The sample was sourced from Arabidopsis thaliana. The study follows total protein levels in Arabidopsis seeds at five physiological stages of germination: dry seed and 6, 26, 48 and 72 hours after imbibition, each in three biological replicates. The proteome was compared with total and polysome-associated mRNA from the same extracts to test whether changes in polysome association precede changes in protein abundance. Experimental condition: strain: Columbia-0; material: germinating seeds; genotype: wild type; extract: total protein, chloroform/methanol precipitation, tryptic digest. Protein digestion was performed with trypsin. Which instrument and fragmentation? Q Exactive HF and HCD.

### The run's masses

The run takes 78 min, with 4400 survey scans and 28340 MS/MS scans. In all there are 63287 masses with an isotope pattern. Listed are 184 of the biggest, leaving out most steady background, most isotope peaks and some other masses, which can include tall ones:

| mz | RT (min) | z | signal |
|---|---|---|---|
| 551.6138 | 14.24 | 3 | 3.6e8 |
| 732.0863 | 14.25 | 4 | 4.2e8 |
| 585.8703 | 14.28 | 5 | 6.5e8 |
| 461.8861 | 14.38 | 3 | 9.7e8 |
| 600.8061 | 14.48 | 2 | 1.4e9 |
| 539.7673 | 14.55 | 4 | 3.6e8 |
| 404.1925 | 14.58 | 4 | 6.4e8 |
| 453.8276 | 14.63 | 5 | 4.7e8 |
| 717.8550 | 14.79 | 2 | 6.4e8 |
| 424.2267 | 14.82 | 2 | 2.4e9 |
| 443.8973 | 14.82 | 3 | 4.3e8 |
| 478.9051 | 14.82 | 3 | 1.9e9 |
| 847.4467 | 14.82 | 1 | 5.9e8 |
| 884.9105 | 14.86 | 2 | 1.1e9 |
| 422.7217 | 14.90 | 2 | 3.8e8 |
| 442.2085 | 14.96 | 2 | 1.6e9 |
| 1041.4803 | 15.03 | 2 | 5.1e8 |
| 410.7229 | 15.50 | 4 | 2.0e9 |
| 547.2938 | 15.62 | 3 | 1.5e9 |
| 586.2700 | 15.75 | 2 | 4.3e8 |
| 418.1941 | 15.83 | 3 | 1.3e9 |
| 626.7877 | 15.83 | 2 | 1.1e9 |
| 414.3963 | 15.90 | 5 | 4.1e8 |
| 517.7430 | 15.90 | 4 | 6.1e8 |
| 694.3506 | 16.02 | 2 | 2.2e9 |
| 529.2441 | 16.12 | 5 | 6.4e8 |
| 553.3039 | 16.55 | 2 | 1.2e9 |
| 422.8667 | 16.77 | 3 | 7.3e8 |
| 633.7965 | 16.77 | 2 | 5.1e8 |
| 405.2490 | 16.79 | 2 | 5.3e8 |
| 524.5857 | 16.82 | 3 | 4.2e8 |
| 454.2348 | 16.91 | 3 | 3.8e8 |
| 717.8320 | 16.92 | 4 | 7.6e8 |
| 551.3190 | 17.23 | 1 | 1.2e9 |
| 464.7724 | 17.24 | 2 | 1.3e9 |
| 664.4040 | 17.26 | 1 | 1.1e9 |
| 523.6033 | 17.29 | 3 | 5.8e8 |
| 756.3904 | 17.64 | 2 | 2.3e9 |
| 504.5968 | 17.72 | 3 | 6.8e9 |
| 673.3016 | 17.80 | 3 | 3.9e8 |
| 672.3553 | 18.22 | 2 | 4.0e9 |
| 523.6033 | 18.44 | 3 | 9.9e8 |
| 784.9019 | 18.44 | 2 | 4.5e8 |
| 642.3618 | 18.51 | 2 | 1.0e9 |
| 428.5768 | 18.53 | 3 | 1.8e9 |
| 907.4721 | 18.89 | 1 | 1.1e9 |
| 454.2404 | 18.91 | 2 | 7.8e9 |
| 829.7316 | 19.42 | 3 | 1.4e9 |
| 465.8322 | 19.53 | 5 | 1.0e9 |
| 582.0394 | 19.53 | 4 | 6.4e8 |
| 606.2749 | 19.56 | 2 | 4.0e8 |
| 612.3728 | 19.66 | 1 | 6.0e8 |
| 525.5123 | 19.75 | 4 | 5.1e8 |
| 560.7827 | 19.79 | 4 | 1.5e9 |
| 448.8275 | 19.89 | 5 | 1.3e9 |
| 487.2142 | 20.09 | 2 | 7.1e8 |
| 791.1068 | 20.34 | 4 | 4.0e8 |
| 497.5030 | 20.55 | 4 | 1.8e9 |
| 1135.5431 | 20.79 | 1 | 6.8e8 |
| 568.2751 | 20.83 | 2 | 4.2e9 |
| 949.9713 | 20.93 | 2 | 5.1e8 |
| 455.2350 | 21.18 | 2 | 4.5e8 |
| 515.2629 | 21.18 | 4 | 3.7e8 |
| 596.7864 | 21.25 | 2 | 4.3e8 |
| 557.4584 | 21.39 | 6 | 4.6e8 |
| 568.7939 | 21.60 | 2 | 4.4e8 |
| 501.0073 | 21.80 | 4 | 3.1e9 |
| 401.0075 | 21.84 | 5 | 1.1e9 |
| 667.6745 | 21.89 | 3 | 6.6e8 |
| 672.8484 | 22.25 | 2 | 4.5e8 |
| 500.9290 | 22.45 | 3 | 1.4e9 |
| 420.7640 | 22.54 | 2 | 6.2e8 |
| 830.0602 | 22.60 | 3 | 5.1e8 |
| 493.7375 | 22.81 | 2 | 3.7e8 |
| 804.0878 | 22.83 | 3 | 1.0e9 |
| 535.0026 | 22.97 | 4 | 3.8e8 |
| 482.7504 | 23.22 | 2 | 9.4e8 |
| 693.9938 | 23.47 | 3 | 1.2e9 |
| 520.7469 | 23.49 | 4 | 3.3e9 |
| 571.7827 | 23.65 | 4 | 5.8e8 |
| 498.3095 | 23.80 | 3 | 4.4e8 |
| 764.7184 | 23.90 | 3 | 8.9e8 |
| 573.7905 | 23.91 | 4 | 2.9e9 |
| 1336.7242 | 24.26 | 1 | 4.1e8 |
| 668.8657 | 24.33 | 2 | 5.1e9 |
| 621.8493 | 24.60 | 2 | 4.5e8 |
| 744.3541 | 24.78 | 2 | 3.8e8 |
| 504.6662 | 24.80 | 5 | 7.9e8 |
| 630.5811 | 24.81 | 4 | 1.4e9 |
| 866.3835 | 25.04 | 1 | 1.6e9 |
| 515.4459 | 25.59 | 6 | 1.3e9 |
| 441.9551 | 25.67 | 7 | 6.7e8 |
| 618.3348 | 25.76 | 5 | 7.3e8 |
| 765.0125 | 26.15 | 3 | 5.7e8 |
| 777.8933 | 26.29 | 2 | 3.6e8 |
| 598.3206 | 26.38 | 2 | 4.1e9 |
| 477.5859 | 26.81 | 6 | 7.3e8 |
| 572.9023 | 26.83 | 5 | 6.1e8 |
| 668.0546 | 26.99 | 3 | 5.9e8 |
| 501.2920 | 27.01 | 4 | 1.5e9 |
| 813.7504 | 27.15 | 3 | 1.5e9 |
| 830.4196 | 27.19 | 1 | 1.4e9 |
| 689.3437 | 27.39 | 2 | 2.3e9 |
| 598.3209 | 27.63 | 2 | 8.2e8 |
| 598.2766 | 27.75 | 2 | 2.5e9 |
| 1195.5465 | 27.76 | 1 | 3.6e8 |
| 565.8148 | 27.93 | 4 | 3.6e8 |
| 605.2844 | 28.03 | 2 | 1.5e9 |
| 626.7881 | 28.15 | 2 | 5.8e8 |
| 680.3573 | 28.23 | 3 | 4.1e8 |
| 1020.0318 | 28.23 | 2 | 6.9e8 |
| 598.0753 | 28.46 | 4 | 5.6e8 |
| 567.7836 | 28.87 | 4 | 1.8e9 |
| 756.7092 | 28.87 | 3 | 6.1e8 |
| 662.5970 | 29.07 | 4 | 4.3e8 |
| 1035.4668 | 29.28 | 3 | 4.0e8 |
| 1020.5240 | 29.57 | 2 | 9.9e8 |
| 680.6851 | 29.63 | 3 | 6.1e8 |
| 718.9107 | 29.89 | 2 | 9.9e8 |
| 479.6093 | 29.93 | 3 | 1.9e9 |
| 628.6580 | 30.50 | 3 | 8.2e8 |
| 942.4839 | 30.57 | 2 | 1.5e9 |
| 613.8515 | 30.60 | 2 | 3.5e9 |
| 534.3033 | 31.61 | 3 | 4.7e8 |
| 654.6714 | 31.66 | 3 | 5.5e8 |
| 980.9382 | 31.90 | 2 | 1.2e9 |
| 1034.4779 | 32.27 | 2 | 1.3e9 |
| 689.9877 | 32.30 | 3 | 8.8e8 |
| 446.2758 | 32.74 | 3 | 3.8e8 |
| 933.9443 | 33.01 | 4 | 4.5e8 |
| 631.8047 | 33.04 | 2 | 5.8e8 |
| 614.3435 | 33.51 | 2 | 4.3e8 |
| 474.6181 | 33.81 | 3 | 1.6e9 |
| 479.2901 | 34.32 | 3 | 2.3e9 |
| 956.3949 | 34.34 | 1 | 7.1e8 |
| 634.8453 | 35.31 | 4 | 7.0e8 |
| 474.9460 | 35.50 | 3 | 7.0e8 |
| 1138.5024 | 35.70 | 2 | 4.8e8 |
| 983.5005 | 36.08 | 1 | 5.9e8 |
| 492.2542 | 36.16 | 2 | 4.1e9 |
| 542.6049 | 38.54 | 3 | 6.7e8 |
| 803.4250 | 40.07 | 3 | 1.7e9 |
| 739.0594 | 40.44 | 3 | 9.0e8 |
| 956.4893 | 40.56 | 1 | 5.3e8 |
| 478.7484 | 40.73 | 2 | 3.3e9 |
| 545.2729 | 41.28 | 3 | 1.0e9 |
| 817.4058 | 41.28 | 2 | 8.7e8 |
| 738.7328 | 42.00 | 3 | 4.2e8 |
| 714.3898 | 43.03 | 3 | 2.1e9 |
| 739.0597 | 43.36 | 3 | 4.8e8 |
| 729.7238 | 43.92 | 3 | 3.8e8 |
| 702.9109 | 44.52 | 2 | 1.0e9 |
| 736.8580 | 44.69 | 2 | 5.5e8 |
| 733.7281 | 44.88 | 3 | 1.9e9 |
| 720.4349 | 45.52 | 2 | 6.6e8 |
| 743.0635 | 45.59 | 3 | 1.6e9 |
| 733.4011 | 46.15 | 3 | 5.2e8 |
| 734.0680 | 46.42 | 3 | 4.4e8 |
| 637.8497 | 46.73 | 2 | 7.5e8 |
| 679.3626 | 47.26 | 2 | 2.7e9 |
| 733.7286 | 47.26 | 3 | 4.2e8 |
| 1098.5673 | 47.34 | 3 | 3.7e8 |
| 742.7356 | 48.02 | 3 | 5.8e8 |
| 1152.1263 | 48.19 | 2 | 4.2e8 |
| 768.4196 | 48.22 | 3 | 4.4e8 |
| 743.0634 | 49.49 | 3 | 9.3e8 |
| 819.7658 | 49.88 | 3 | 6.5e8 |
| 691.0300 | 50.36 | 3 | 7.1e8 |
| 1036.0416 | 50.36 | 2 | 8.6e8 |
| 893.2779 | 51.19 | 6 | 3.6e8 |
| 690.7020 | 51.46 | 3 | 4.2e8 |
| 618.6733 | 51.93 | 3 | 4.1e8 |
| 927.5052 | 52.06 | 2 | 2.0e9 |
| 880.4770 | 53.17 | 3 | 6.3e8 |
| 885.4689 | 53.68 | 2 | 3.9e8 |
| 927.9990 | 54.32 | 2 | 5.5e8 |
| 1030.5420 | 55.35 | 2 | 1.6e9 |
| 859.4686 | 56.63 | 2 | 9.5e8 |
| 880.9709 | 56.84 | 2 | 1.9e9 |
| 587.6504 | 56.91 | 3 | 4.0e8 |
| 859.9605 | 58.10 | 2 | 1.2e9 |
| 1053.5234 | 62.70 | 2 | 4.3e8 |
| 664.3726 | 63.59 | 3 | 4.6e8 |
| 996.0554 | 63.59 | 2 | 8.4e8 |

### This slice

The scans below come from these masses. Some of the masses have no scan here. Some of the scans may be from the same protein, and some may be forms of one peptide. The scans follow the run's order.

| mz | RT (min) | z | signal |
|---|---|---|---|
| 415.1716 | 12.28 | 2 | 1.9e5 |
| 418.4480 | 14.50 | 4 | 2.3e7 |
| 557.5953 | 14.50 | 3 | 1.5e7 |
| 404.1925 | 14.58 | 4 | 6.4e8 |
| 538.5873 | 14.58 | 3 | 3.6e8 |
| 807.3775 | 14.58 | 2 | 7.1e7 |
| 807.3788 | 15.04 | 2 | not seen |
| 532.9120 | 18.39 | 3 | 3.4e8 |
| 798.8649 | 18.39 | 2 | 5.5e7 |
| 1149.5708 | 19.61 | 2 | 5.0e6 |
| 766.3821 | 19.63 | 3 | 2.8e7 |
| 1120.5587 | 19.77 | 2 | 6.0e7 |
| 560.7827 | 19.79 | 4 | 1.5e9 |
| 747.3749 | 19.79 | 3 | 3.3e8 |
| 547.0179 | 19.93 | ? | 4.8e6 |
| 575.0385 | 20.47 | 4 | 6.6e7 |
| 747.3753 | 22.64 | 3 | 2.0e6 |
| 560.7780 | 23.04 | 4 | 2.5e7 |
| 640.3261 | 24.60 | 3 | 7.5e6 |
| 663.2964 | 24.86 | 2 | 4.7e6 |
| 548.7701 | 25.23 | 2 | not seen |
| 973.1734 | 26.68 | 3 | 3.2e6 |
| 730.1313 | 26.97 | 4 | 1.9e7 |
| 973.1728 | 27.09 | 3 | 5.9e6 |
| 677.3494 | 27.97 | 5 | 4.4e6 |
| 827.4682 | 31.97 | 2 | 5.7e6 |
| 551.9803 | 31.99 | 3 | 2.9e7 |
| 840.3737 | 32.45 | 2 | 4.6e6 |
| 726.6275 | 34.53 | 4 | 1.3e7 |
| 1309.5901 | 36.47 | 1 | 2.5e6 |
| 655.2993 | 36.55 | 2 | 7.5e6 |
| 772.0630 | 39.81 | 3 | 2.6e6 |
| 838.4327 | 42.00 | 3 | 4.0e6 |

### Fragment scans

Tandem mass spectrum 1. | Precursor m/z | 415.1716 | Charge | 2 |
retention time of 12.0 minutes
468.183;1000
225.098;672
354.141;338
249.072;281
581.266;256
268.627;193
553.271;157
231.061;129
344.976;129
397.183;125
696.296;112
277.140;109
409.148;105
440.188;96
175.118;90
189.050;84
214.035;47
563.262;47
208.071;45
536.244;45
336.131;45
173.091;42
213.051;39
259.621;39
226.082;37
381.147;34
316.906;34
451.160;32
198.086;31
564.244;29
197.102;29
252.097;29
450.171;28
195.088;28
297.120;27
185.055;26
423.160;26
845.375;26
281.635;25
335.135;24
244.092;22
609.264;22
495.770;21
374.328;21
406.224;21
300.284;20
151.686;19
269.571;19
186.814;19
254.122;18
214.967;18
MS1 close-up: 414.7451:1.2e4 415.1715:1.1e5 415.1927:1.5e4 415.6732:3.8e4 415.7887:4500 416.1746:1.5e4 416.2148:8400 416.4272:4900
Assignment: SHENIDD
Confidence: 98%
Also possible: none
Explained peaks: 197.102: a2, 225.098: b2, 226.082: b4-NH3^2, 231.061: y2-H2O, 244.092: internal EN, 249.072: y2, 336.131: b3-H2O, 354.141: b3, 440.188: a4, 450.171: b4-H2O, 451.160: b4-NH3, 468.183: b4, 553.271: a5, 563.262: b5-H2O, 564.244: b5-NH3, 581.266: b5, 696.296: b6

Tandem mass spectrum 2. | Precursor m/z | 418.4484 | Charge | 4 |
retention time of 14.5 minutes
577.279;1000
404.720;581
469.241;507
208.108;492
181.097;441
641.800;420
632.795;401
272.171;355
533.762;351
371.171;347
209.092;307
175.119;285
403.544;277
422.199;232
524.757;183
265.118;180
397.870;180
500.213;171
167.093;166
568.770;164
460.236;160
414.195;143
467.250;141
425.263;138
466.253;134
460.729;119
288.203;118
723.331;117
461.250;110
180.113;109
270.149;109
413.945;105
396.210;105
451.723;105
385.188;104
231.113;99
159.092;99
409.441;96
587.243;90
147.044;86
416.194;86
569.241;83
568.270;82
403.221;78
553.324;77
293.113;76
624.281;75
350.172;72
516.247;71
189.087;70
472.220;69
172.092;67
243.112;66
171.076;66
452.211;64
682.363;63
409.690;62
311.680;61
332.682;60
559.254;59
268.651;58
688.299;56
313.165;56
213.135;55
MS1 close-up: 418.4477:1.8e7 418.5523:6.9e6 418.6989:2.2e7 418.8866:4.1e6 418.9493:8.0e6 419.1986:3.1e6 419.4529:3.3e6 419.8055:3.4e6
Assignment: QPYESEEWRH[Carbamidomethyl]PR
Confidence: 90%
Also possible: none
Explained peaks: 159.092: imm. W, 175.119: y1, 208.108: b2-H2O, 209.092: b2-NH3, 265.118: internal YE-CO, 270.149: y5^3, 272.171: y2, 293.113: internal YE, 311.680: y4^2, 313.165: y6^3, 371.171: b3-H2O, 385.188: y8^3, 396.210: y5-NH3^2, 404.720: y5^2, 413.945: parent-H2O^4, 414.195: parent-H2O^4 isotope, 460.236: y6-H2O^2, 460.729: y6-NH3^2, 466.253: y3, 469.241: y6^2, 500.213: b4-H2O, 524.757: y7-H2O^2, 533.762: y7^2, 568.270: y8-H2O^2, 568.770: y8-NH3^2, 577.279: y8^2, 587.243: b5-H2O, 632.795: y9-H2O^2, 641.800: y9^2, 723.331: y10^2

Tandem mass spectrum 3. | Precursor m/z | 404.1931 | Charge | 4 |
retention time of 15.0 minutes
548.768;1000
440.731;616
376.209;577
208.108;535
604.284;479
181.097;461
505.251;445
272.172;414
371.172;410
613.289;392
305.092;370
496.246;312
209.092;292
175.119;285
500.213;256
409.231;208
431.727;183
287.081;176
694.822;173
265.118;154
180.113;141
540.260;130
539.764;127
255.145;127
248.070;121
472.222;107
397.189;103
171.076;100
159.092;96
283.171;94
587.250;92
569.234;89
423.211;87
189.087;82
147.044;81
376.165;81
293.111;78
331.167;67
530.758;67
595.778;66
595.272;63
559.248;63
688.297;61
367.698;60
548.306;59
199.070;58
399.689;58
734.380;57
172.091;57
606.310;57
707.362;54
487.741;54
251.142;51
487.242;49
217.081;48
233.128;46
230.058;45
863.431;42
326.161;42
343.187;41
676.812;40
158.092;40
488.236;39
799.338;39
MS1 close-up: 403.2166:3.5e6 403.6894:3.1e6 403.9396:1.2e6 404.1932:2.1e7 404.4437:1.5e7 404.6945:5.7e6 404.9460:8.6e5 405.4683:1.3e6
Compared with scan 2, this peptide measures about 57.02 Da lighter. Shared peaks include scan 2's y1 and y2. Moved by the same mass, divided by the ion's charge: that scan's y3 to 409.231, y4^2 to 283.171, y5^2 to 376.209, y5^3 to 251.142, y6^2 to 440.731.
Assignment: QPYESEEWRHPR
Confidence: 99%
Also possible: none
Explained peaks: 158.092: y1-NH3, 159.092: imm. W, 175.119: y1, 189.087: internal ES-CO, 199.070: internal ES-H2O, 208.108: b2-H2O, 209.092: b2-NH3, 217.081: internal ES, 251.142: y5^3, 255.145: y2-NH3, 265.118: internal YE-CO, 272.172: y2, 283.171: y4^2, 293.111: internal YE, 343.187: internal WR, 367.698: y5-NH3^2, 371.172: b3-H2O, 376.209: y5^2, 399.689: parent-H2O^4, 409.231: y3, 431.727: y6-H2O^2, 440.731: y6^2, 496.246: y7-H2O^2, 500.213: b4-H2O, 505.251: y7^2, 539.764: y8-H2O^2, 540.260: y8-NH3^2, 548.306: y4-NH3, 548.768: y8^2, 587.250: b5-H2O, 604.284: y9-H2O^2, 613.289: y9^2, 694.822: y10^2, 734.380: y5-NH3, 863.431: y6-NH3

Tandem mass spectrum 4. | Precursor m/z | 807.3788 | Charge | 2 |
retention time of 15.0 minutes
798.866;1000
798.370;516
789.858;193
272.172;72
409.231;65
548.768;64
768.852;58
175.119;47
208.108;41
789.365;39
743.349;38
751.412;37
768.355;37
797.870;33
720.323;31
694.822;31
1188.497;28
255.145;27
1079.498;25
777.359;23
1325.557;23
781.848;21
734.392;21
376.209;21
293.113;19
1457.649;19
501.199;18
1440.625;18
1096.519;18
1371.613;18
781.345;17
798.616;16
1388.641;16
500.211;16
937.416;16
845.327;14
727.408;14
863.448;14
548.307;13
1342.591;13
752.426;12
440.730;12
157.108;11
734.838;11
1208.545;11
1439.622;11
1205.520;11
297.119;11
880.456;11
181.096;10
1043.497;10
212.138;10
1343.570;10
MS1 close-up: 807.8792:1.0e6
The same neutral mass as scan 3, at another charge and at about the same time. The peaks in common include that scan's y1, y2, y3, y6^2, y8^2 and y10^2.
Assignment: QPYESEEWRHPR
Confidence: 99%
Also possible: none
Explained peaks: 157.108: y1-H2O, 175.119: y1, 208.108: b2-H2O, 255.145: y2-NH3, 272.172: y2, 293.113: internal YE, 409.231: y3, 440.730: y6^2, 500.211: b4-H2O, 501.199: b4-NH3, 548.307: y4-NH3, 548.768: y8^2, 694.822: y10^2, 720.323: b11^2, 734.392: y5-NH3, 734.838: y11-NH3^2, 743.349: y11^2, 751.412: y5, 798.370: parent-H2O^2, 798.866: parent-NH3^2, 845.327: b7-H2O, 880.456: y6, 1079.498: y8-NH3, 1188.497: b9-NH3, 1205.520: b9, 1208.545: y9-NH3, 1325.557: b10-NH3, 1342.591: b10, 1371.613: y10-NH3, 1388.641: y10

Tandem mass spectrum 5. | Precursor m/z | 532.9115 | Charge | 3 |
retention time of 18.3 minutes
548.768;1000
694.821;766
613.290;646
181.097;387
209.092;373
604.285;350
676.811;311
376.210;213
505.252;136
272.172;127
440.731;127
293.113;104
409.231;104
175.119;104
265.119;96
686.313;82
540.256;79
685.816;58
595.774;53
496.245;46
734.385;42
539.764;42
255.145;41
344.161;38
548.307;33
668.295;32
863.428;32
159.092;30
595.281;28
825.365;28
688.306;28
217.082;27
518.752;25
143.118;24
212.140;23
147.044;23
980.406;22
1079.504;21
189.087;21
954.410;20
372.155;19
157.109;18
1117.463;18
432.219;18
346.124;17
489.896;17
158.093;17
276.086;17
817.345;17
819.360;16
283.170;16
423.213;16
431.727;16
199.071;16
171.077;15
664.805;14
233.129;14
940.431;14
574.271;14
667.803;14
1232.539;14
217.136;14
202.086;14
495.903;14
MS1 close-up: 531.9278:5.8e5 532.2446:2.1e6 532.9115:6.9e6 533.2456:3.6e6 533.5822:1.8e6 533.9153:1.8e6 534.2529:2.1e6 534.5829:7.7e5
Compared with scan 4, this peptide measures about 17.03 Da lighter. Recurring here: scan 4's y1, y2, y3, y6^2, y8^2 and y10^2.
Assignment: [Gln->pyro-Glu]-QPYESEEWRHPR
Confidence: 99%
Also possible: none
Explained peaks: 157.109: y1-H2O, 158.093: y1-NH3, 159.092: imm. W, 175.119: y1, 181.097: a2, 189.087: internal ES-CO, 199.071: internal ES-H2O, 209.092: b2, 217.082: internal ES, 255.145: y2-NH3, 265.119: internal YE-CO, 272.172: y2, 283.170: y4^2, 293.113: internal YE, 344.161: a3, 346.124: internal ESE, 372.155: b3, 376.210: y5^2, 409.231: y3, 431.727: y6-H2O^2, 432.219: y6-NH3^2, 440.731: y6^2, 495.903: y11^3, 496.245: y7-H2O^2, 505.252: y7^2, 539.764: y8-H2O^2, 540.256: y8-NH3^2, 548.307: y4-NH3, 548.768: y8^2, 604.285: y9-H2O^2, 613.290: y9^2, 685.816: y10-H2O^2, 686.313: y10-NH3^2, 694.821: y10^2, 734.385: y5-NH3, 863.428: y6-NH3, 1079.504: y8-NH3

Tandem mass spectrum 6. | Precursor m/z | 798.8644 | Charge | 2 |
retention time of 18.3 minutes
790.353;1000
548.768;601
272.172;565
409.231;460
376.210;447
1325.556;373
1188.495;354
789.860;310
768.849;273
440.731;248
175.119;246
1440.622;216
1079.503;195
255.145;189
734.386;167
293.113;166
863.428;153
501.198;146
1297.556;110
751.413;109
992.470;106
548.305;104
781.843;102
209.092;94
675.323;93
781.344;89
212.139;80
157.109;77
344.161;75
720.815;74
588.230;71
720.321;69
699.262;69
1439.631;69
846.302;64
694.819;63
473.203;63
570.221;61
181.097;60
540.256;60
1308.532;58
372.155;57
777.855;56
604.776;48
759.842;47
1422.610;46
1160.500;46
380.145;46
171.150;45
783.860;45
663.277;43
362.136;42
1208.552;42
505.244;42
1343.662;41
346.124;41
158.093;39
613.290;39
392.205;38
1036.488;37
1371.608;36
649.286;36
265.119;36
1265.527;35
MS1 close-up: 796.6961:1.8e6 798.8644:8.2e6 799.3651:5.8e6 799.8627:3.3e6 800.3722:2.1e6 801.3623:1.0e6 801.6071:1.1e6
The same neutral mass as scan 5, at another charge and at about the same time. The peaks in common include scan 5's b3, y1, y2, y3, y6^2, y8^2, y9^2 and y10^2.
Assignment: [Gln->pyro-Glu]-QPYESEEWRHPR
Confidence: 99%
Also possible: none
Explained peaks: 157.109: y1-H2O, 158.093: y1-NH3, 175.119: y1, 181.097: a2, 209.092: b2, 255.145: y2-NH3, 265.119: internal YE-CO, 272.172: y2, 293.113: internal YE, 344.161: a3, 346.124: internal ESE, 362.136: internal YES-H2O, 372.155: b3, 380.145: internal YES, 392.205: y3-NH3, 409.231: y3, 440.731: y6^2, 473.203: a4, 501.198: b4, 540.256: y8-NH3^2, 548.305: y4-NH3, 548.768: y8^2, 570.221: b5-H2O, 588.230: b5, 604.776: y9-NH3^2, 613.290: y9^2, 663.277: b10^2, 694.819: y10^2, 699.262: b6-H2O, 734.386: y5-NH3, 751.413: y5, 789.860: parent-H2O^2, 790.353: parent-NH3^2, 863.428: y6-NH3, 992.470: y7-NH3, 1079.503: y8-NH3, 1160.500: a9, 1188.495: b9, 1208.552: y9-NH3, 1297.556: a10, 1308.532: b10-NH3, 1325.556: b10, 1371.608: y10-NH3, 1422.610: b11

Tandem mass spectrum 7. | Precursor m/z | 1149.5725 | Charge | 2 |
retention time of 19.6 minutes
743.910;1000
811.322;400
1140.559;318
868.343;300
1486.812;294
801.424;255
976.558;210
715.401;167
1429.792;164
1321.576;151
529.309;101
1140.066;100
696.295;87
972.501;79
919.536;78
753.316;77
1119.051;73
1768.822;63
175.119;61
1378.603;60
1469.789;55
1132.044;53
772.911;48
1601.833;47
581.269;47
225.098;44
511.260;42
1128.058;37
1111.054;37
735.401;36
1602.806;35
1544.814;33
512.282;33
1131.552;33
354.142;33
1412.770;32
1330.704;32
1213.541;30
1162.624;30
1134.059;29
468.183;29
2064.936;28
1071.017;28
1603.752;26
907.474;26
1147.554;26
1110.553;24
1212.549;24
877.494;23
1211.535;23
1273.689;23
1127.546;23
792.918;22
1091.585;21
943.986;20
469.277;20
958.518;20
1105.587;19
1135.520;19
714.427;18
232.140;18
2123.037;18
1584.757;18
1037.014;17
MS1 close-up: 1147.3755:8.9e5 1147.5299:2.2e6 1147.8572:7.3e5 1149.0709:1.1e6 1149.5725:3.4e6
Assignment: not identified

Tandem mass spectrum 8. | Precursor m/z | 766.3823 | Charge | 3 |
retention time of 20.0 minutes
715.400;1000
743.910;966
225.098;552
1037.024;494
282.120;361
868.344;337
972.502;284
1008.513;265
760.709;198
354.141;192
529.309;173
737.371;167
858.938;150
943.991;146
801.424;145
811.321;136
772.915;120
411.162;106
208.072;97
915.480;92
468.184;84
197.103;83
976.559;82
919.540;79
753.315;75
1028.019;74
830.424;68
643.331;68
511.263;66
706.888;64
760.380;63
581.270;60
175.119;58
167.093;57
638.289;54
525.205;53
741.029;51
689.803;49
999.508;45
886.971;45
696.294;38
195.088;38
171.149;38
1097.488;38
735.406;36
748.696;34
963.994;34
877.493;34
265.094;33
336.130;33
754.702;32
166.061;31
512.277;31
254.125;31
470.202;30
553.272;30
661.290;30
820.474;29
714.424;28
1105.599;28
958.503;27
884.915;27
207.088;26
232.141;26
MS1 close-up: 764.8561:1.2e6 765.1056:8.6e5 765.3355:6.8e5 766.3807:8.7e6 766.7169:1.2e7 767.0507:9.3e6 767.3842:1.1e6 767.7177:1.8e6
Compared with scan 1, this peptide measures about 1467.80 Da heavier. Shared peaks include scan 1's b2, b3, b4, b5 and b6.
Assignment: SHENIDDPARADVYK[Carbamidomethyl]PSLGR
Confidence: 50%
Also possible: SHENIDD[Carbamidomethyl]PARADVYKPSLGR - 10%; SHENID[Carbamidomethyl]DPARADVYKPSLGR - 5%
Explained peaks (first sequence): 175.119: y1, 197.103: a2, 207.088: b2-H2O, 225.098: b2, 232.141: y2, 336.130: b3-H2O, 354.141: b3, 468.184: b4, 511.263: internal PARAD, 529.309: y5, 553.272: a5, 581.270: b5, 661.290: b12^2, 696.294: b6, 714.424: y6, 737.371: y19^3, 743.910: y13^2, 760.380: parent-H2O^3, 760.709: parent-NH3^3, 801.424: y14^2, 811.321: b7, 858.938: y15^2, 877.493: y7, 884.915: b15^2, 915.480: y16^2, 963.994: y17-NH3^2, 972.502: y17^2, 976.559: y8, 1028.019: y18-H2O^2, 1037.024: y18^2

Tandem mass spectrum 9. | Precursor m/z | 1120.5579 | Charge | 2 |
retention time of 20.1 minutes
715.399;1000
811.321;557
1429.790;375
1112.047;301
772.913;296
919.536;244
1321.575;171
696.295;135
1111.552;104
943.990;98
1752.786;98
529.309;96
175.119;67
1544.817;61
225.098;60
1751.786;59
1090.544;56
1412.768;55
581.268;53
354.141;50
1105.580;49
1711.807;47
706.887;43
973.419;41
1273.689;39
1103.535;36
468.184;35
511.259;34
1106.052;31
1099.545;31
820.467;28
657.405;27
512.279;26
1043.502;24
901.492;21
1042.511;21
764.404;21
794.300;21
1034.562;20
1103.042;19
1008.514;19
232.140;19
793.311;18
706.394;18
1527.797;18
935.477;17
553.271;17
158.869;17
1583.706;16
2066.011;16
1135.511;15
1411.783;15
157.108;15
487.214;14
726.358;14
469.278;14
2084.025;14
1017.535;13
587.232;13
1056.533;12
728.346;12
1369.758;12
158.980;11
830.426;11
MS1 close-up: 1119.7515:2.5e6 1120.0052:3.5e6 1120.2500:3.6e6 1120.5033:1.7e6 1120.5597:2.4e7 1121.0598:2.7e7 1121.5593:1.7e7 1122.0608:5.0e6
Relative to scan 1, this peptide measures about 1410.77 Da heavier. Recurring here: scan 1's b2, b3, b4, b5 and b6.
Assignment: SHENIDDPARADVYKPSLGR
Confidence: 99%
Also possible: none
Explained peaks: 157.108: y1-H2O, 175.119: y1, 225.098: b2, 232.140: y2, 354.141: b3, 468.184: b4, 511.259: internal PARAD, 512.279: y5-NH3, 529.309: y5, 553.271: a5, 581.268: b5, 657.405: y6, 696.295: b6, 706.394: y13-H2O^2, 706.887: y13-NH3^2, 715.399: y13^2, 764.404: y14-NH3^2, 772.913: y14^2, 793.311: b7-H2O, 794.300: b7-NH3, 811.321: b7, 820.467: y7, 830.426: y15^2, 919.536: y8, 935.477: y17-NH3^2, 943.990: y17^2, 1008.514: y18^2, 1017.535: y9-NH3, 1034.562: y9, 1111.552: parent-H2O^2, 1112.047: parent-NH3^2, 1135.511: b10, 1321.575: b12, 1411.783: y13-H2O, 1412.768: y13-NH3, 1429.790: y13, 1527.797: y14-NH3, 1544.817: y14, 1583.706: b14, 1711.807: b15, 2066.011: b19

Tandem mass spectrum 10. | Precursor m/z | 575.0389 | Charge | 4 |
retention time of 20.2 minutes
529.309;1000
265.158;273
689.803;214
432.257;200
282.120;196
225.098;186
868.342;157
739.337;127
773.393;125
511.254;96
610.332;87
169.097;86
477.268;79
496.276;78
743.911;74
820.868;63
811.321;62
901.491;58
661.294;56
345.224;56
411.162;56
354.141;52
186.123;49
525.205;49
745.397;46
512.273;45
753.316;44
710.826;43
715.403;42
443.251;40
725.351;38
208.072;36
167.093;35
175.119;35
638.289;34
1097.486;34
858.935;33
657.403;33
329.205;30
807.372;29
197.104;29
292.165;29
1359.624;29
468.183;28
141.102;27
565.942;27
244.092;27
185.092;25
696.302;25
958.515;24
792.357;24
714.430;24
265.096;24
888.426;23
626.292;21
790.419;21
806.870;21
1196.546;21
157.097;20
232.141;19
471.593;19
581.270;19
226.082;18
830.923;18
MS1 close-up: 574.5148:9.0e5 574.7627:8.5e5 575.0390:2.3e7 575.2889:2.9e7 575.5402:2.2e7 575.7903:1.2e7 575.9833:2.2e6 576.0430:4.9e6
Assignment: SH[Carbamidomethyl]ENIDDPARADVYKPSLGR
Confidence: 20%
Also possible: SHENID[Carbamidomethyl]DPARADVYKPSLGR - 20%; [Carbamidomethyl]-SHENIDDPARADVYKPSLGR - 15%; SHENIDDPARAD[Carbamidomethyl]VYKPSLGR - 5%
Explained peaks (first sequence): 141.102: internal PA-CO, 157.097: internal PS-CO, 169.097: internal PA, 175.119: y1, 185.092: internal PS, 226.082: internal EN-H2O, 232.141: y2, 244.092: internal EN, 265.158: y5^2, 282.120: b2, 292.165: internal YK, 329.205: y6^2, 345.224: y3, 411.162: b3, 432.257: y4, 477.268: y13^3, 525.205: b4, 529.309: y5, 610.332: internal PARADV, 638.289: b5, 657.403: y6, 689.803: b12^2, 715.403: y13^2, 739.337: b13^2, 753.316: b6, 820.868: b14^2, 868.342: b7

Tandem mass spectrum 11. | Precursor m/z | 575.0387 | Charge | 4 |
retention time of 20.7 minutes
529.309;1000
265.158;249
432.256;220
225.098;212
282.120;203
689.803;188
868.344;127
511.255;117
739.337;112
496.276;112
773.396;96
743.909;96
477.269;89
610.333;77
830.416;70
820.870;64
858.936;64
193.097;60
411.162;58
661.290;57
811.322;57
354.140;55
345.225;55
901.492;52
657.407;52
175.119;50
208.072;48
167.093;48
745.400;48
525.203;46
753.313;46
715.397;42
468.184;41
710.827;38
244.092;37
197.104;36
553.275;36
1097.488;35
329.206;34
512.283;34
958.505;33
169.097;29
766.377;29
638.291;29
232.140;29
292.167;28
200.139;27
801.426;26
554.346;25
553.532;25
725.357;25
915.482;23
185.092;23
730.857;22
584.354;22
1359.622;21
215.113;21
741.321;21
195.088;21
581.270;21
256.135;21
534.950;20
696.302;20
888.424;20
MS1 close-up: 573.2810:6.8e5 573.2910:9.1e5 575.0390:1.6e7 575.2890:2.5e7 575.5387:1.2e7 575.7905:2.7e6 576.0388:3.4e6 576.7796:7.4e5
Assignment: SHENIDD[Carbamidomethyl]PARADVYKPSLGR
Confidence: 35%
Also possible: SHENIDDPARAD[Carbamidomethyl]VYKPSLGR - 25%; SHENID[Carbamidomethyl]DPARADVYKPSLGR - 10%
Explained peaks (first sequence): 169.097: internal PA, 175.119: y1, 185.092: internal PS, 197.104: a2, 215.113: y2-NH3, 225.098: b2, 232.140: y2, 244.092: internal EN, 265.158: y5^2, 292.167: internal YK, 329.206: y6^2, 345.225: y3, 354.140: b3, 432.256: y4, 468.184: b4, 477.269: y13^3, 512.283: y5-NH3, 529.309: y5, 553.275: a5, 581.270: b5, 610.333: internal PARADV, 657.407: y6, 689.803: b12^2, 696.302: b6, 715.397: y13^2, 739.337: b13^2, 766.377: parent^3, 801.426: y14^2, 820.870: b14^2, 858.936: y15^2, 868.344: b7, 915.482: y16^2

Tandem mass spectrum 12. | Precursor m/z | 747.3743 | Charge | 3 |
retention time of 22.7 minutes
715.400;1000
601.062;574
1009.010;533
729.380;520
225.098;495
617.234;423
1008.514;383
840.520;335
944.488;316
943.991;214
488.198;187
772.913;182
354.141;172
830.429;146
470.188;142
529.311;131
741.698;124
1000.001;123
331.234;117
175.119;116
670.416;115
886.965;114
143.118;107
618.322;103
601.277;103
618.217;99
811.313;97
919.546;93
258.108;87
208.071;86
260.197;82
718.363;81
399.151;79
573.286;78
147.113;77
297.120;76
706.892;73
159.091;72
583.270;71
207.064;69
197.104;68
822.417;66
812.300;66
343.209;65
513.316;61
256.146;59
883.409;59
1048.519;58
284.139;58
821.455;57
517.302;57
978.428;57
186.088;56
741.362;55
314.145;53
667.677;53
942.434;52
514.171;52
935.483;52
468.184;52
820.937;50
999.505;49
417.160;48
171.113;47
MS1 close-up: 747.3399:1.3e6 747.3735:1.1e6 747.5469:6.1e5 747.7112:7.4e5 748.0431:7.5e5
Same neutral mass as scan 9, at another charge, but 3 min later. Recurring here: scan 9's y1, y5, y8, y13^2, y14^2, y15^2, y17^2 and y18^2.
Assignment: SHENIDDPARADVYKPSLGR
Confidence: 90%
Also possible: none
Explained peaks: 143.118: internal LG-CO, 171.113: internal LG, 175.119: y1, 197.104: a2, 225.098: b2, 354.141: b3, 399.151: internal DDPA, 468.184: b4, 529.311: y5, 706.892: y13-NH3^2, 715.400: y13^2, 718.363: y19^3, 741.698: parent-NH3^3, 772.913: y14^2, 830.429: y15^2, 886.965: y16^2, 919.546: y8, 935.483: y17-NH3^2, 943.991: y17^2, 944.488: y17^2 isotope, 999.505: y18-H2O^2, 1000.001: y18-NH3^2, 1008.514: y18^2, 1009.010: y18^2 isotope

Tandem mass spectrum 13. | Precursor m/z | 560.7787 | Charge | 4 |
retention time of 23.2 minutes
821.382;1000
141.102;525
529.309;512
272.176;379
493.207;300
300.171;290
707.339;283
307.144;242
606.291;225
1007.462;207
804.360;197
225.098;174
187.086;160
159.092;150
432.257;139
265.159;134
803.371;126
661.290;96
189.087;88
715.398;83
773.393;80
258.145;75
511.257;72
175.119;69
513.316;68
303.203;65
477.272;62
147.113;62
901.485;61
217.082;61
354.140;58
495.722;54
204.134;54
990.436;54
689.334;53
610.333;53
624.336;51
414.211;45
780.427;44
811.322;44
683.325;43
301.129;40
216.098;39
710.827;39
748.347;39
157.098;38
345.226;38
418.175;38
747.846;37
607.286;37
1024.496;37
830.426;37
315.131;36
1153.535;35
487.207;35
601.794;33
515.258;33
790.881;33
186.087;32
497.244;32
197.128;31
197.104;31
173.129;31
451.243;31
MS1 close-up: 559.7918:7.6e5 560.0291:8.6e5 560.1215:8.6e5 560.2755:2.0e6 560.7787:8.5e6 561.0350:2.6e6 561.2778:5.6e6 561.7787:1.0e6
Same neutral mass as scan 12, in a different charge state and at about the same time. Shared peaks include that scan's b2, b3, y1, y5, y13^2 and y15^2.
Assignment: SHENIDDPARADVYKPSLGR
Confidence: 90%
Also possible: none
Explained peaks: 175.119: y1, 197.104: a2, 225.098: b2, 258.145: internal SLG, 265.159: y5^2, 345.226: y3, 354.140: b3, 414.211: internal ARAD, 432.257: y4, 477.272: y13^3, 529.309: y5, 610.333: internal PARADV, 661.290: b12^2, 689.334: b19^3, 710.827: b13^2, 715.398: y13^2, 811.322: b7, 830.426: y15^2, 1024.496: b19-H2O^2

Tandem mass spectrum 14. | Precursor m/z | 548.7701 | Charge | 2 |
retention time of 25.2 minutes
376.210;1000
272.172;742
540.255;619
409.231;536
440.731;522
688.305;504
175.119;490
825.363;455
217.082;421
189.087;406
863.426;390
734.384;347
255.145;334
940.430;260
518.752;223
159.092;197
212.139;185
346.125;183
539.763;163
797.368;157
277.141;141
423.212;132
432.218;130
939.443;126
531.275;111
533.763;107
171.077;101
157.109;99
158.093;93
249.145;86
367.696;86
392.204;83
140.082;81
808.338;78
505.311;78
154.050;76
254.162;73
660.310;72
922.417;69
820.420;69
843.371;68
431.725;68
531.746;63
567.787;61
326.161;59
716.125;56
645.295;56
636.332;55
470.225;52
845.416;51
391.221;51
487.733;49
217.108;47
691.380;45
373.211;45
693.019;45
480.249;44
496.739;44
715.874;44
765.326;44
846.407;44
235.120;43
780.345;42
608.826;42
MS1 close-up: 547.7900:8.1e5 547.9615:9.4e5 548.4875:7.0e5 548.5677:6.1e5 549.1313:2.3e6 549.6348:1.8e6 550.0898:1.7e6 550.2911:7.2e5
Compared with scan 4, the neutral mass is about 517.22 Da lighter. The peaks in common include that scan's y1, y2, y3 and y6^2. Shifted by that mass: scan 4's b9 to 688.305 (b5 here), b10 to 825.363 (b6 here).
Assignment: SEEWRHPR
Confidence: 98%
Also possible: none
Explained peaks: 157.109: y1-H2O, 158.093: y1-NH3, 159.092: imm. W, 175.119: y1, 189.087: a2, 217.082: b2, 235.120: internal HP, 254.162: y2-H2O, 255.145: y2-NH3, 272.172: y2, 346.125: b3, 367.696: y5-NH3^2, 376.210: y5^2, 391.221: y3-H2O, 392.204: y3-NH3, 409.231: y3, 431.725: y6-H2O^2, 432.218: y6-NH3^2, 440.731: y6^2, 480.249: internal WRH, 496.739: y7-NH3^2, 539.763: parent-H2O^2, 540.255: parent-NH3^2, 660.310: a5, 688.305: b5, 734.384: y5-NH3, 797.368: a6, 808.338: b6-NH3, 825.363: b6, 863.426: y6-NH3, 922.417: b7

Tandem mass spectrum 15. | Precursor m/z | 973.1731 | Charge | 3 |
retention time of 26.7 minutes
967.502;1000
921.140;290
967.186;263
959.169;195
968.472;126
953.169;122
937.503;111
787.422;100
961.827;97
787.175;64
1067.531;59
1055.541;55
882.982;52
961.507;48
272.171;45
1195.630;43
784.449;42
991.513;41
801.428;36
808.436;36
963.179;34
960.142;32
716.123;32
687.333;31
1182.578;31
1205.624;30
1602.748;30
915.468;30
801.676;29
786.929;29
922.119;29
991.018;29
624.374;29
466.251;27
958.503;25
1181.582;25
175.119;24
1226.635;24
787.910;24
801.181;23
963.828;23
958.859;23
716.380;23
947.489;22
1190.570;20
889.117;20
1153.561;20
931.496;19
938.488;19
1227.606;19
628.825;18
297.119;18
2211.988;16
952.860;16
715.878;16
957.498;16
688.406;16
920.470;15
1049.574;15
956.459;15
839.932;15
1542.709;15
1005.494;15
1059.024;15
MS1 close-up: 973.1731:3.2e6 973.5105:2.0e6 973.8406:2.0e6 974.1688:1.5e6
Assignment: GPFQVVRPPLRQPYESEEWRH[Carbamidomethyl]PR
Confidence: 40%
Also possible: none
Explained peaks: 175.119: y1, 272.171: y2, 466.251: y3, 624.374: b11^2, 688.406: b12^2, 784.449: b7, 808.436: y5, 882.982: b15^2, 967.502: parent-NH3^3, 991.018: b17^2, 991.513: b17^2 isotope, 1055.541: b18^2, 1059.024: y16-NH3^2, 1067.531: y16^2, 1153.561: y8, 1226.635: b20^2, 1542.709: y11

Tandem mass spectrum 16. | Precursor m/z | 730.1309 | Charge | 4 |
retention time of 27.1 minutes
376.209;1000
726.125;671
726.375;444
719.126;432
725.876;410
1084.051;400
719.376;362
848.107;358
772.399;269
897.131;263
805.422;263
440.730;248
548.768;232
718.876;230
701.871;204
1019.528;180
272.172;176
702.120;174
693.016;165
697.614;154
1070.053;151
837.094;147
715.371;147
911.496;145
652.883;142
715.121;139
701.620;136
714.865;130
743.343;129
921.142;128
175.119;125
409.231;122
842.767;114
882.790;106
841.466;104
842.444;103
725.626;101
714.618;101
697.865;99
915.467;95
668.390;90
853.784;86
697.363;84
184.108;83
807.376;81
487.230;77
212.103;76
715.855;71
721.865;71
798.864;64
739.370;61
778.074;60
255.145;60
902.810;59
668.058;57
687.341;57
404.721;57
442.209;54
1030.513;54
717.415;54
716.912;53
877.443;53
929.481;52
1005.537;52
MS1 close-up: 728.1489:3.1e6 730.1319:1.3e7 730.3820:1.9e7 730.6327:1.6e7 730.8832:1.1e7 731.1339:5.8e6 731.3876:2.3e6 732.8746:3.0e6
Relative to scan 3, this peptide measures about 1303.75 Da heavier. Recurring here: scan 3's y1, y2, y3, y5^2, y6^2 and y8^2.
Assignment: [Carbamidomethyl]-GPFQVVRPPLRQPYESEEWRHPR
Confidence: 70%
Also possible: none
Explained peaks: 175.119: y1, 184.108: a2, 212.103: b2, 255.145: y2-NH3, 272.172: y2, 376.209: y5^2, 409.231: y3, 440.730: y6^2, 487.230: b4, 548.768: y8^2, 652.883: b11^2, 693.016: y16^3, 701.620: y22^4, 701.871: y22^4 isotope, 702.120: y22^4 2nd isotope, 716.912: b12^2, 717.415: b12^2 isotope, 725.626: parent-H2O^4, 725.876: parent-NH3^4, 726.125: parent-NH3^4 isotope, 726.375: parent-NH3^4 2nd isotope, 743.343: y11^2, 778.074: y18^3, 798.864: y12-NH3^2, 807.376: y12^2, 837.094: b20^3, 841.466: b7, 853.784: y20^3, 882.790: b21^3, 902.810: y21^3, 911.496: b15^2, 1019.528: b17^2, 1030.513: y16-NH3^2, 1084.051: b18^2

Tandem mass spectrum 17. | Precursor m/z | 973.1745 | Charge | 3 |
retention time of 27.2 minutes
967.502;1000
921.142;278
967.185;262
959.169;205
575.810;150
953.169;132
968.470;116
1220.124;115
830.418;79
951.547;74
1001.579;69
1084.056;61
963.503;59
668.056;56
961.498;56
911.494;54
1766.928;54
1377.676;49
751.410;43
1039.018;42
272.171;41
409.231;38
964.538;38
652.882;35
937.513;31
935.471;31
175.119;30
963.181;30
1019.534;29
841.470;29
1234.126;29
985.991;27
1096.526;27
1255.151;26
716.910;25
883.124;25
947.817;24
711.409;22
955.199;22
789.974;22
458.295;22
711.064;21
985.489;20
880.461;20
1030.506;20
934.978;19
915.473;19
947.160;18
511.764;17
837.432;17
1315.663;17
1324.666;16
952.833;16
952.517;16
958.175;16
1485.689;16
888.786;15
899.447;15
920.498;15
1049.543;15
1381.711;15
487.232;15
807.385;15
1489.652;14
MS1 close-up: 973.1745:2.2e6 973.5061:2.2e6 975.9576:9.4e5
Assignment: [Carbamidomethyl]-GPFQVVRPPLRQPYESEEWRHPR
Confidence: 30%
Also possible: none
Explained peaks: 175.119: y1, 272.171: y2, 409.231: y3, 487.232: b4, 652.882: b11^2, 716.910: b12^2, 751.410: y5, 807.385: y12^2, 841.470: b7, 880.461: y6, 911.494: b15^2, 920.498: b8-H2O, 967.185: parent-H2O^3, 967.502: parent-NH3^3, 1019.534: b17^2, 1030.506: y16-NH3^2, 1039.018: y16^2, 1084.056: b18^2, 1096.526: y8, 1255.151: b20^2, 1485.689: y11

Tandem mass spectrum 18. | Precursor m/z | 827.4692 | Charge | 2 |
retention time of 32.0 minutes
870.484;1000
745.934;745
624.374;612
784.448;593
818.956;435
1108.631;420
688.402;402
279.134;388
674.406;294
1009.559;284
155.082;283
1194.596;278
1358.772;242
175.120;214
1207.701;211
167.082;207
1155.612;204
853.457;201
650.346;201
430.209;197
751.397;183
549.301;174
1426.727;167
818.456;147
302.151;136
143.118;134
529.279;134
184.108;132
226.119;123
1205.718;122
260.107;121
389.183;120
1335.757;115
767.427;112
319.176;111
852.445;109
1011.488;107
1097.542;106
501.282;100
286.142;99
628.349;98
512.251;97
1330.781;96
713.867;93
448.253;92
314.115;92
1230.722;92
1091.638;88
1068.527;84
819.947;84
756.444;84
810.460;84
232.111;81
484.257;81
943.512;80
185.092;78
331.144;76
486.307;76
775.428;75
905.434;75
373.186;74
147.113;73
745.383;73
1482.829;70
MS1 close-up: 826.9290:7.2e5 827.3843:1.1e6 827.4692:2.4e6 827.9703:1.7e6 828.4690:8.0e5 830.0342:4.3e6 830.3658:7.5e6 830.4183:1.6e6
Assignment: GPFQVVRPPLRQPY
Confidence: 99%
Also possible: none
Explained peaks: 155.082: b2, 226.119: internal QP, 279.134: y2, 302.151: b3, 373.186: internal PFQ, 389.183: y3-H2O, 430.209: b4, 501.282: a5, 512.251: b5-NH3, 529.279: b5, 624.374: b11^2, 628.349: b6, 688.402: b12^2, 767.427: b7-NH3, 784.448: b7, 818.456: parent-H2O^2, 818.956: parent-NH3^2, 853.457: y7-NH3, 870.484: y7, 1009.559: y8-NH3, 1091.638: b10, 1108.631: y9-NH3, 1207.701: y10-NH3, 1230.722: b11-NH3, 1335.757: y11-NH3, 1358.772: b12-NH3, 1482.829: y12-NH3

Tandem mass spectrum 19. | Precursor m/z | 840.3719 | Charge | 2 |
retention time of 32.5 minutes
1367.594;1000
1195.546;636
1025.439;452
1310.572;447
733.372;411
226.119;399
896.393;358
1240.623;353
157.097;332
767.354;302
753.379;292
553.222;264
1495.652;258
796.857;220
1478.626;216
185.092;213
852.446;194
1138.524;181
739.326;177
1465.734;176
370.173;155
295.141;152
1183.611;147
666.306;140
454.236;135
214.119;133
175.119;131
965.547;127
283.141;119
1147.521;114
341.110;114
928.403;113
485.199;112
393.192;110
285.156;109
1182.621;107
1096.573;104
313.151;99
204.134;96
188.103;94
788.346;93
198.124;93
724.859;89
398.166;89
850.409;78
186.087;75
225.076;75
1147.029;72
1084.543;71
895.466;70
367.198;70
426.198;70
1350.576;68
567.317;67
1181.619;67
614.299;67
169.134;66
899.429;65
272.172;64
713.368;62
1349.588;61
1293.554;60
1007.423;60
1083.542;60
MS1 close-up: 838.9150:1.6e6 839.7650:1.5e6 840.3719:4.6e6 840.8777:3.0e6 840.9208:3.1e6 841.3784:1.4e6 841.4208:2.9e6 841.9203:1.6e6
Assignment: SPQGN[Deamidated]GLEETIC[Carbamidomethyl]SMR
Confidence: 99%
Also possible: none
Explained peaks: 157.097: a2, 175.119: y1, 185.092: b2, 186.087: internal QG, 198.124: internal PQ-CO, 226.119: internal PQ, 283.141: internal PQG, 285.156: a3, 295.141: b3-H2O, 313.151: b3, 370.173: b4, 393.192: y3, 398.166: internal PQGN[Deamidated], 485.199: b5, 553.222: y4, 666.306: y5, 739.326: y13-H2O^2, 767.354: y6, 788.346: y14-NH3^2, 796.857: y14^2, 896.393: y7, 1007.423: y8-H2O, 1025.439: y8, 1138.524: y9, 1195.546: y10, 1293.554: y11-NH3, 1310.572: y11, 1349.588: y12-H2O, 1350.576: y12-NH3, 1367.594: y12, 1478.626: y13-NH3, 1495.652: y13

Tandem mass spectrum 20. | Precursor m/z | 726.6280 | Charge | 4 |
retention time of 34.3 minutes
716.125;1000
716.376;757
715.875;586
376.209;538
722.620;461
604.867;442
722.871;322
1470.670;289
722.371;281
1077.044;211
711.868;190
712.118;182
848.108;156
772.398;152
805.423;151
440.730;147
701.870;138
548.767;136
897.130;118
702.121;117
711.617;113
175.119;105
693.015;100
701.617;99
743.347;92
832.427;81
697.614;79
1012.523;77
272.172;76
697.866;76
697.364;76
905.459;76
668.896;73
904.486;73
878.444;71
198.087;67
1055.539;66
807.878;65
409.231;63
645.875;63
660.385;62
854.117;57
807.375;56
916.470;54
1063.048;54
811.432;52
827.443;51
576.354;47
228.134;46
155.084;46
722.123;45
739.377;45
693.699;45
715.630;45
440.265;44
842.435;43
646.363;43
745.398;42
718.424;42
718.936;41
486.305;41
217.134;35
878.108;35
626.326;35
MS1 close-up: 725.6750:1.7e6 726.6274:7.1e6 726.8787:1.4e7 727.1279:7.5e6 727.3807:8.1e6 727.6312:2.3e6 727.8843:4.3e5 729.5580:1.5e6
Assignment: [Carbamyl]-GPFQVVRPPLRQPYESEEWRHPR
Confidence: 35%
Also possible: none
Explained peaks: 175.119: y1, 198.087: b2, 272.172: y2, 376.209: y5^2, 409.231: y3, 440.730: y6^2, 548.767: y8^2, 645.875: b11^2, 693.015: y16^3, 701.617: y22^4, 701.870: y22^4 isotope, 702.121: y22^4 2nd isotope, 722.123: parent-H2O^4, 722.371: parent-NH3^4, 722.620: parent-NH3^4 isotope, 722.871: parent-NH3^4 2nd isotope, 743.347: y11^2, 807.375: y12^2, 807.878: y12^2 isotope, 832.427: b20^3, 878.108: b21^3, 878.444: b21^3 isotope, 904.486: b15^2, 1012.523: b17^2, 1077.044: b18^2

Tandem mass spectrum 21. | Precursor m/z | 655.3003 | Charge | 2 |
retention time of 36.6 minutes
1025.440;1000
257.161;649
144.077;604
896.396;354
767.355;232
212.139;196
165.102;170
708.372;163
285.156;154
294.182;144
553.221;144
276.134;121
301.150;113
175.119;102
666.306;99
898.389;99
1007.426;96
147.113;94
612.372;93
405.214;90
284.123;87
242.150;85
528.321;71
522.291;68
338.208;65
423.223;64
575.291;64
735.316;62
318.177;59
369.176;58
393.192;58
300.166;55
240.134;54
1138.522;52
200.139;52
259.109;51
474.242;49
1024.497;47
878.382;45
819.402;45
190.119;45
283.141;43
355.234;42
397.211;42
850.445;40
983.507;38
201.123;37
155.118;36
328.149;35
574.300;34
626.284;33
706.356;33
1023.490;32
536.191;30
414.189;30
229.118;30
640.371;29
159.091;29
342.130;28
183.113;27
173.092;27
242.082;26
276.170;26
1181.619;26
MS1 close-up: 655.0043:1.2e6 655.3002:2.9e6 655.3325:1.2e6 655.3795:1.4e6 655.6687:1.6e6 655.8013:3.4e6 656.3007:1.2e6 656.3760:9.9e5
Relative to scan 19, the neutral mass is about 370.14 Da lighter. Recurring here: that scan's y1, y3, y4, y5, y6, y7, y8 and y9.
Assignment: NGLEETIC[Carbamidomethyl]SMR
Confidence: 99%
Also possible: none
Explained peaks: 144.077: a2, 175.119: y1, 257.161: a3, 285.156: b3, 393.192: y3, 536.191: y4-NH3, 553.221: y4, 626.284: b6-H2O, 666.306: y5, 767.355: y6, 878.382: y7-H2O, 896.396: y7, 1007.426: y8-H2O, 1025.440: y8, 1138.522: y9

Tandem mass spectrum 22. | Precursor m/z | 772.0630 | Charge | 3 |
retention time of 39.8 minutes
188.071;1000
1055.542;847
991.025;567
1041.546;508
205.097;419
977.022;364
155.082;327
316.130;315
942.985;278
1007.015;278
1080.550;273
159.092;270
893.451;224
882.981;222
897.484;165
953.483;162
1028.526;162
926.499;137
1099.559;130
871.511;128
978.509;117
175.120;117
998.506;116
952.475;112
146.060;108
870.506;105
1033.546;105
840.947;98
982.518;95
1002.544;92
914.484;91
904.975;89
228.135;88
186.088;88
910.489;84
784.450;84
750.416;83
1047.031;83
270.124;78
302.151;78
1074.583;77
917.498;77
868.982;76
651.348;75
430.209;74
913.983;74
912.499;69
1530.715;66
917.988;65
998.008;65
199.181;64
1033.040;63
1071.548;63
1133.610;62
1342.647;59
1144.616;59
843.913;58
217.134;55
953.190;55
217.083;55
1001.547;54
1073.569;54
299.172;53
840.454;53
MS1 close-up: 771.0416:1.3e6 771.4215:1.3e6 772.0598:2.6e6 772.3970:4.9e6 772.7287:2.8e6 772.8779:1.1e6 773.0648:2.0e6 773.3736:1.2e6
Relative to scan 18, this peptide measures about 660.24 Da heavier. The peaks in common include scan 18's b2, b3, b4 and b7. Shifted by that mass: that scan's y7 to 1530.715 (y12 here).
Assignment: GPFQVVRPPLRQPYESEEW
Confidence: 99%
Also possible: none
Explained peaks: 155.082: b2, 159.092: imm. W, 205.097: y1, 217.083: internal ES, 228.135: internal QV, 302.151: b3, 316.130: y2-H2O, 430.209: b4, 784.450: b7, 843.913: y13^2, 882.981: b15^2, 893.451: y14^2, 917.498: b16-H2O^2, 917.988: b16-NH3^2, 926.499: b16^2, 942.985: y15^2, 991.025: b17^2, 998.008: y16-H2O^2, 998.506: y16-NH3^2, 1007.015: y16^2, 1047.031: b18-NH3^2, 1055.542: b18^2, 1071.548: y17-H2O^2, 1080.550: y17^2, 1530.715: y12

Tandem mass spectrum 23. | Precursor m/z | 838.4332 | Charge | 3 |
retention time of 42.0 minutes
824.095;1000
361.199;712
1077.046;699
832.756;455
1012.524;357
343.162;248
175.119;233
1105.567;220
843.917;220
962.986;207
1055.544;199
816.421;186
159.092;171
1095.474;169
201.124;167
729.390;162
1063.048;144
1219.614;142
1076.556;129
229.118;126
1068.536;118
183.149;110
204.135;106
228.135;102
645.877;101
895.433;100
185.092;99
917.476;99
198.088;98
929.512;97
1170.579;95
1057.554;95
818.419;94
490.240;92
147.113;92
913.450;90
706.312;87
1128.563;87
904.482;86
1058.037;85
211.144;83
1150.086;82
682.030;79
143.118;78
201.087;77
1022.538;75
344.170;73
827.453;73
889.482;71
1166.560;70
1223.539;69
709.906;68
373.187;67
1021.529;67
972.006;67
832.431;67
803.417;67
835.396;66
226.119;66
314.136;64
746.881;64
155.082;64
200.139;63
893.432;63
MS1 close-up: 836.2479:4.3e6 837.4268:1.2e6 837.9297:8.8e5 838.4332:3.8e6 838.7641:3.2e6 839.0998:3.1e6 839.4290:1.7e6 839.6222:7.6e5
Assignment: unidentified

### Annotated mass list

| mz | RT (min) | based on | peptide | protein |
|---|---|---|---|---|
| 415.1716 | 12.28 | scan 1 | SHENIDD | CRC |
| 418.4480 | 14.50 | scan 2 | QPYESEEWRH[Carbamidomethyl]PR | CRC |
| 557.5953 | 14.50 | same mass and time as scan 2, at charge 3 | QPYESEEWRH[Carbamidomethyl]PR | CRC |
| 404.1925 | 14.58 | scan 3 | QPYESEEWRHPR | CRC |
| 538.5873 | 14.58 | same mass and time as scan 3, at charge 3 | QPYESEEWRHPR | CRC |
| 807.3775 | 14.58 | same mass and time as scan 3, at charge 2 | QPYESEEWRHPR | CRC |
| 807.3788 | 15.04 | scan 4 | QPYESEEWRHPR | CRC |
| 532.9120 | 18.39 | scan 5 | [Gln->pyro-Glu]-QPYESEEWRHPR | CRC |
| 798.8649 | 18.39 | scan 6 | [Gln->pyro-Glu]-QPYESEEWRHPR | CRC |
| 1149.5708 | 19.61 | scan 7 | unknown | - |
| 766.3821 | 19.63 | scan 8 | SHENIDDPARADVYK[Carbamidomethyl]PSLGR (uncertain) | CRC, if the peptide is right |
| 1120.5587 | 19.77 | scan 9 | SHENIDDPARADVYKPSLGR | CRC |
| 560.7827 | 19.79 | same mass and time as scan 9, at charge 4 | SHENIDDPARADVYKPSLGR | CRC |
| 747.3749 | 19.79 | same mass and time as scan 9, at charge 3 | SHENIDDPARADVYKPSLGR | CRC |
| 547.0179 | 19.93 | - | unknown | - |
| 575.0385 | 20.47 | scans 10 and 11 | SHENIDD[Carbamidomethyl]PARADVYKPSLGR (only a guess) | CRC, if the peptide is right |
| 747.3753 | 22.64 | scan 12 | SHENIDDPARADVYKPSLGR | CRC |
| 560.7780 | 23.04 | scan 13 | SHENIDDPARADVYKPSLGR | CRC |
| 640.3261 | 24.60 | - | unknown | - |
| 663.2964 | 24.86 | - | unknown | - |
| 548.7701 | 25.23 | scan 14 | SEEWRHPR | CRC |
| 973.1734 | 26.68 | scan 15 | GPFQVVRPPLRQPYESEEWRH[Carbamidomethyl]PR (only a guess) | CRC, if the peptide is right |
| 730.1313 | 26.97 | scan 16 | [Carbamidomethyl]-GPFQVVRPPLRQPYESEEWRHPR (uncertain) | CRC, if the peptide is right |
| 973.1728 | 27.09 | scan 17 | [Carbamidomethyl]-GPFQVVRPPLRQPYESEEWRHPR (only a guess) | CRC, if the peptide is right |
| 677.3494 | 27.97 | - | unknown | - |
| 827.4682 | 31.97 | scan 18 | GPFQVVRPPLRQPY | CRC |
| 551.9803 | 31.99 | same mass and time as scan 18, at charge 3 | GPFQVVRPPLRQPY | CRC |
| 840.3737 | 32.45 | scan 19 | SPQGN[Deamidated]GLEETIC[Carbamidomethyl]SMR | CRC |
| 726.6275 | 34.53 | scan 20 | [Carbamyl]-GPFQVVRPPLRQPYESEEWRHPR (only a guess) | CRC, if the peptide is right |
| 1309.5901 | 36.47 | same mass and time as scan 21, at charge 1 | NGLEETIC[Carbamidomethyl]SMR | CRC |
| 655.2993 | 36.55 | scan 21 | NGLEETIC[Carbamidomethyl]SMR | CRC |
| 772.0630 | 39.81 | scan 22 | GPFQVVRPPLRQPYESEEW | CRC |
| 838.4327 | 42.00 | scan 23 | unknown | - |

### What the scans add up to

- Scans 1, 2, 3, 4, 5, 6, 9, 12, 13, 14, 18, 19, 21 and 22: 8 peptides of 12S seed storage protein CRC (CRC, Q96318). These scans cover residues 306-363 of its 524 residues. Scans 8, 10, 11, 15, 16, 17 and 20 may belong here too.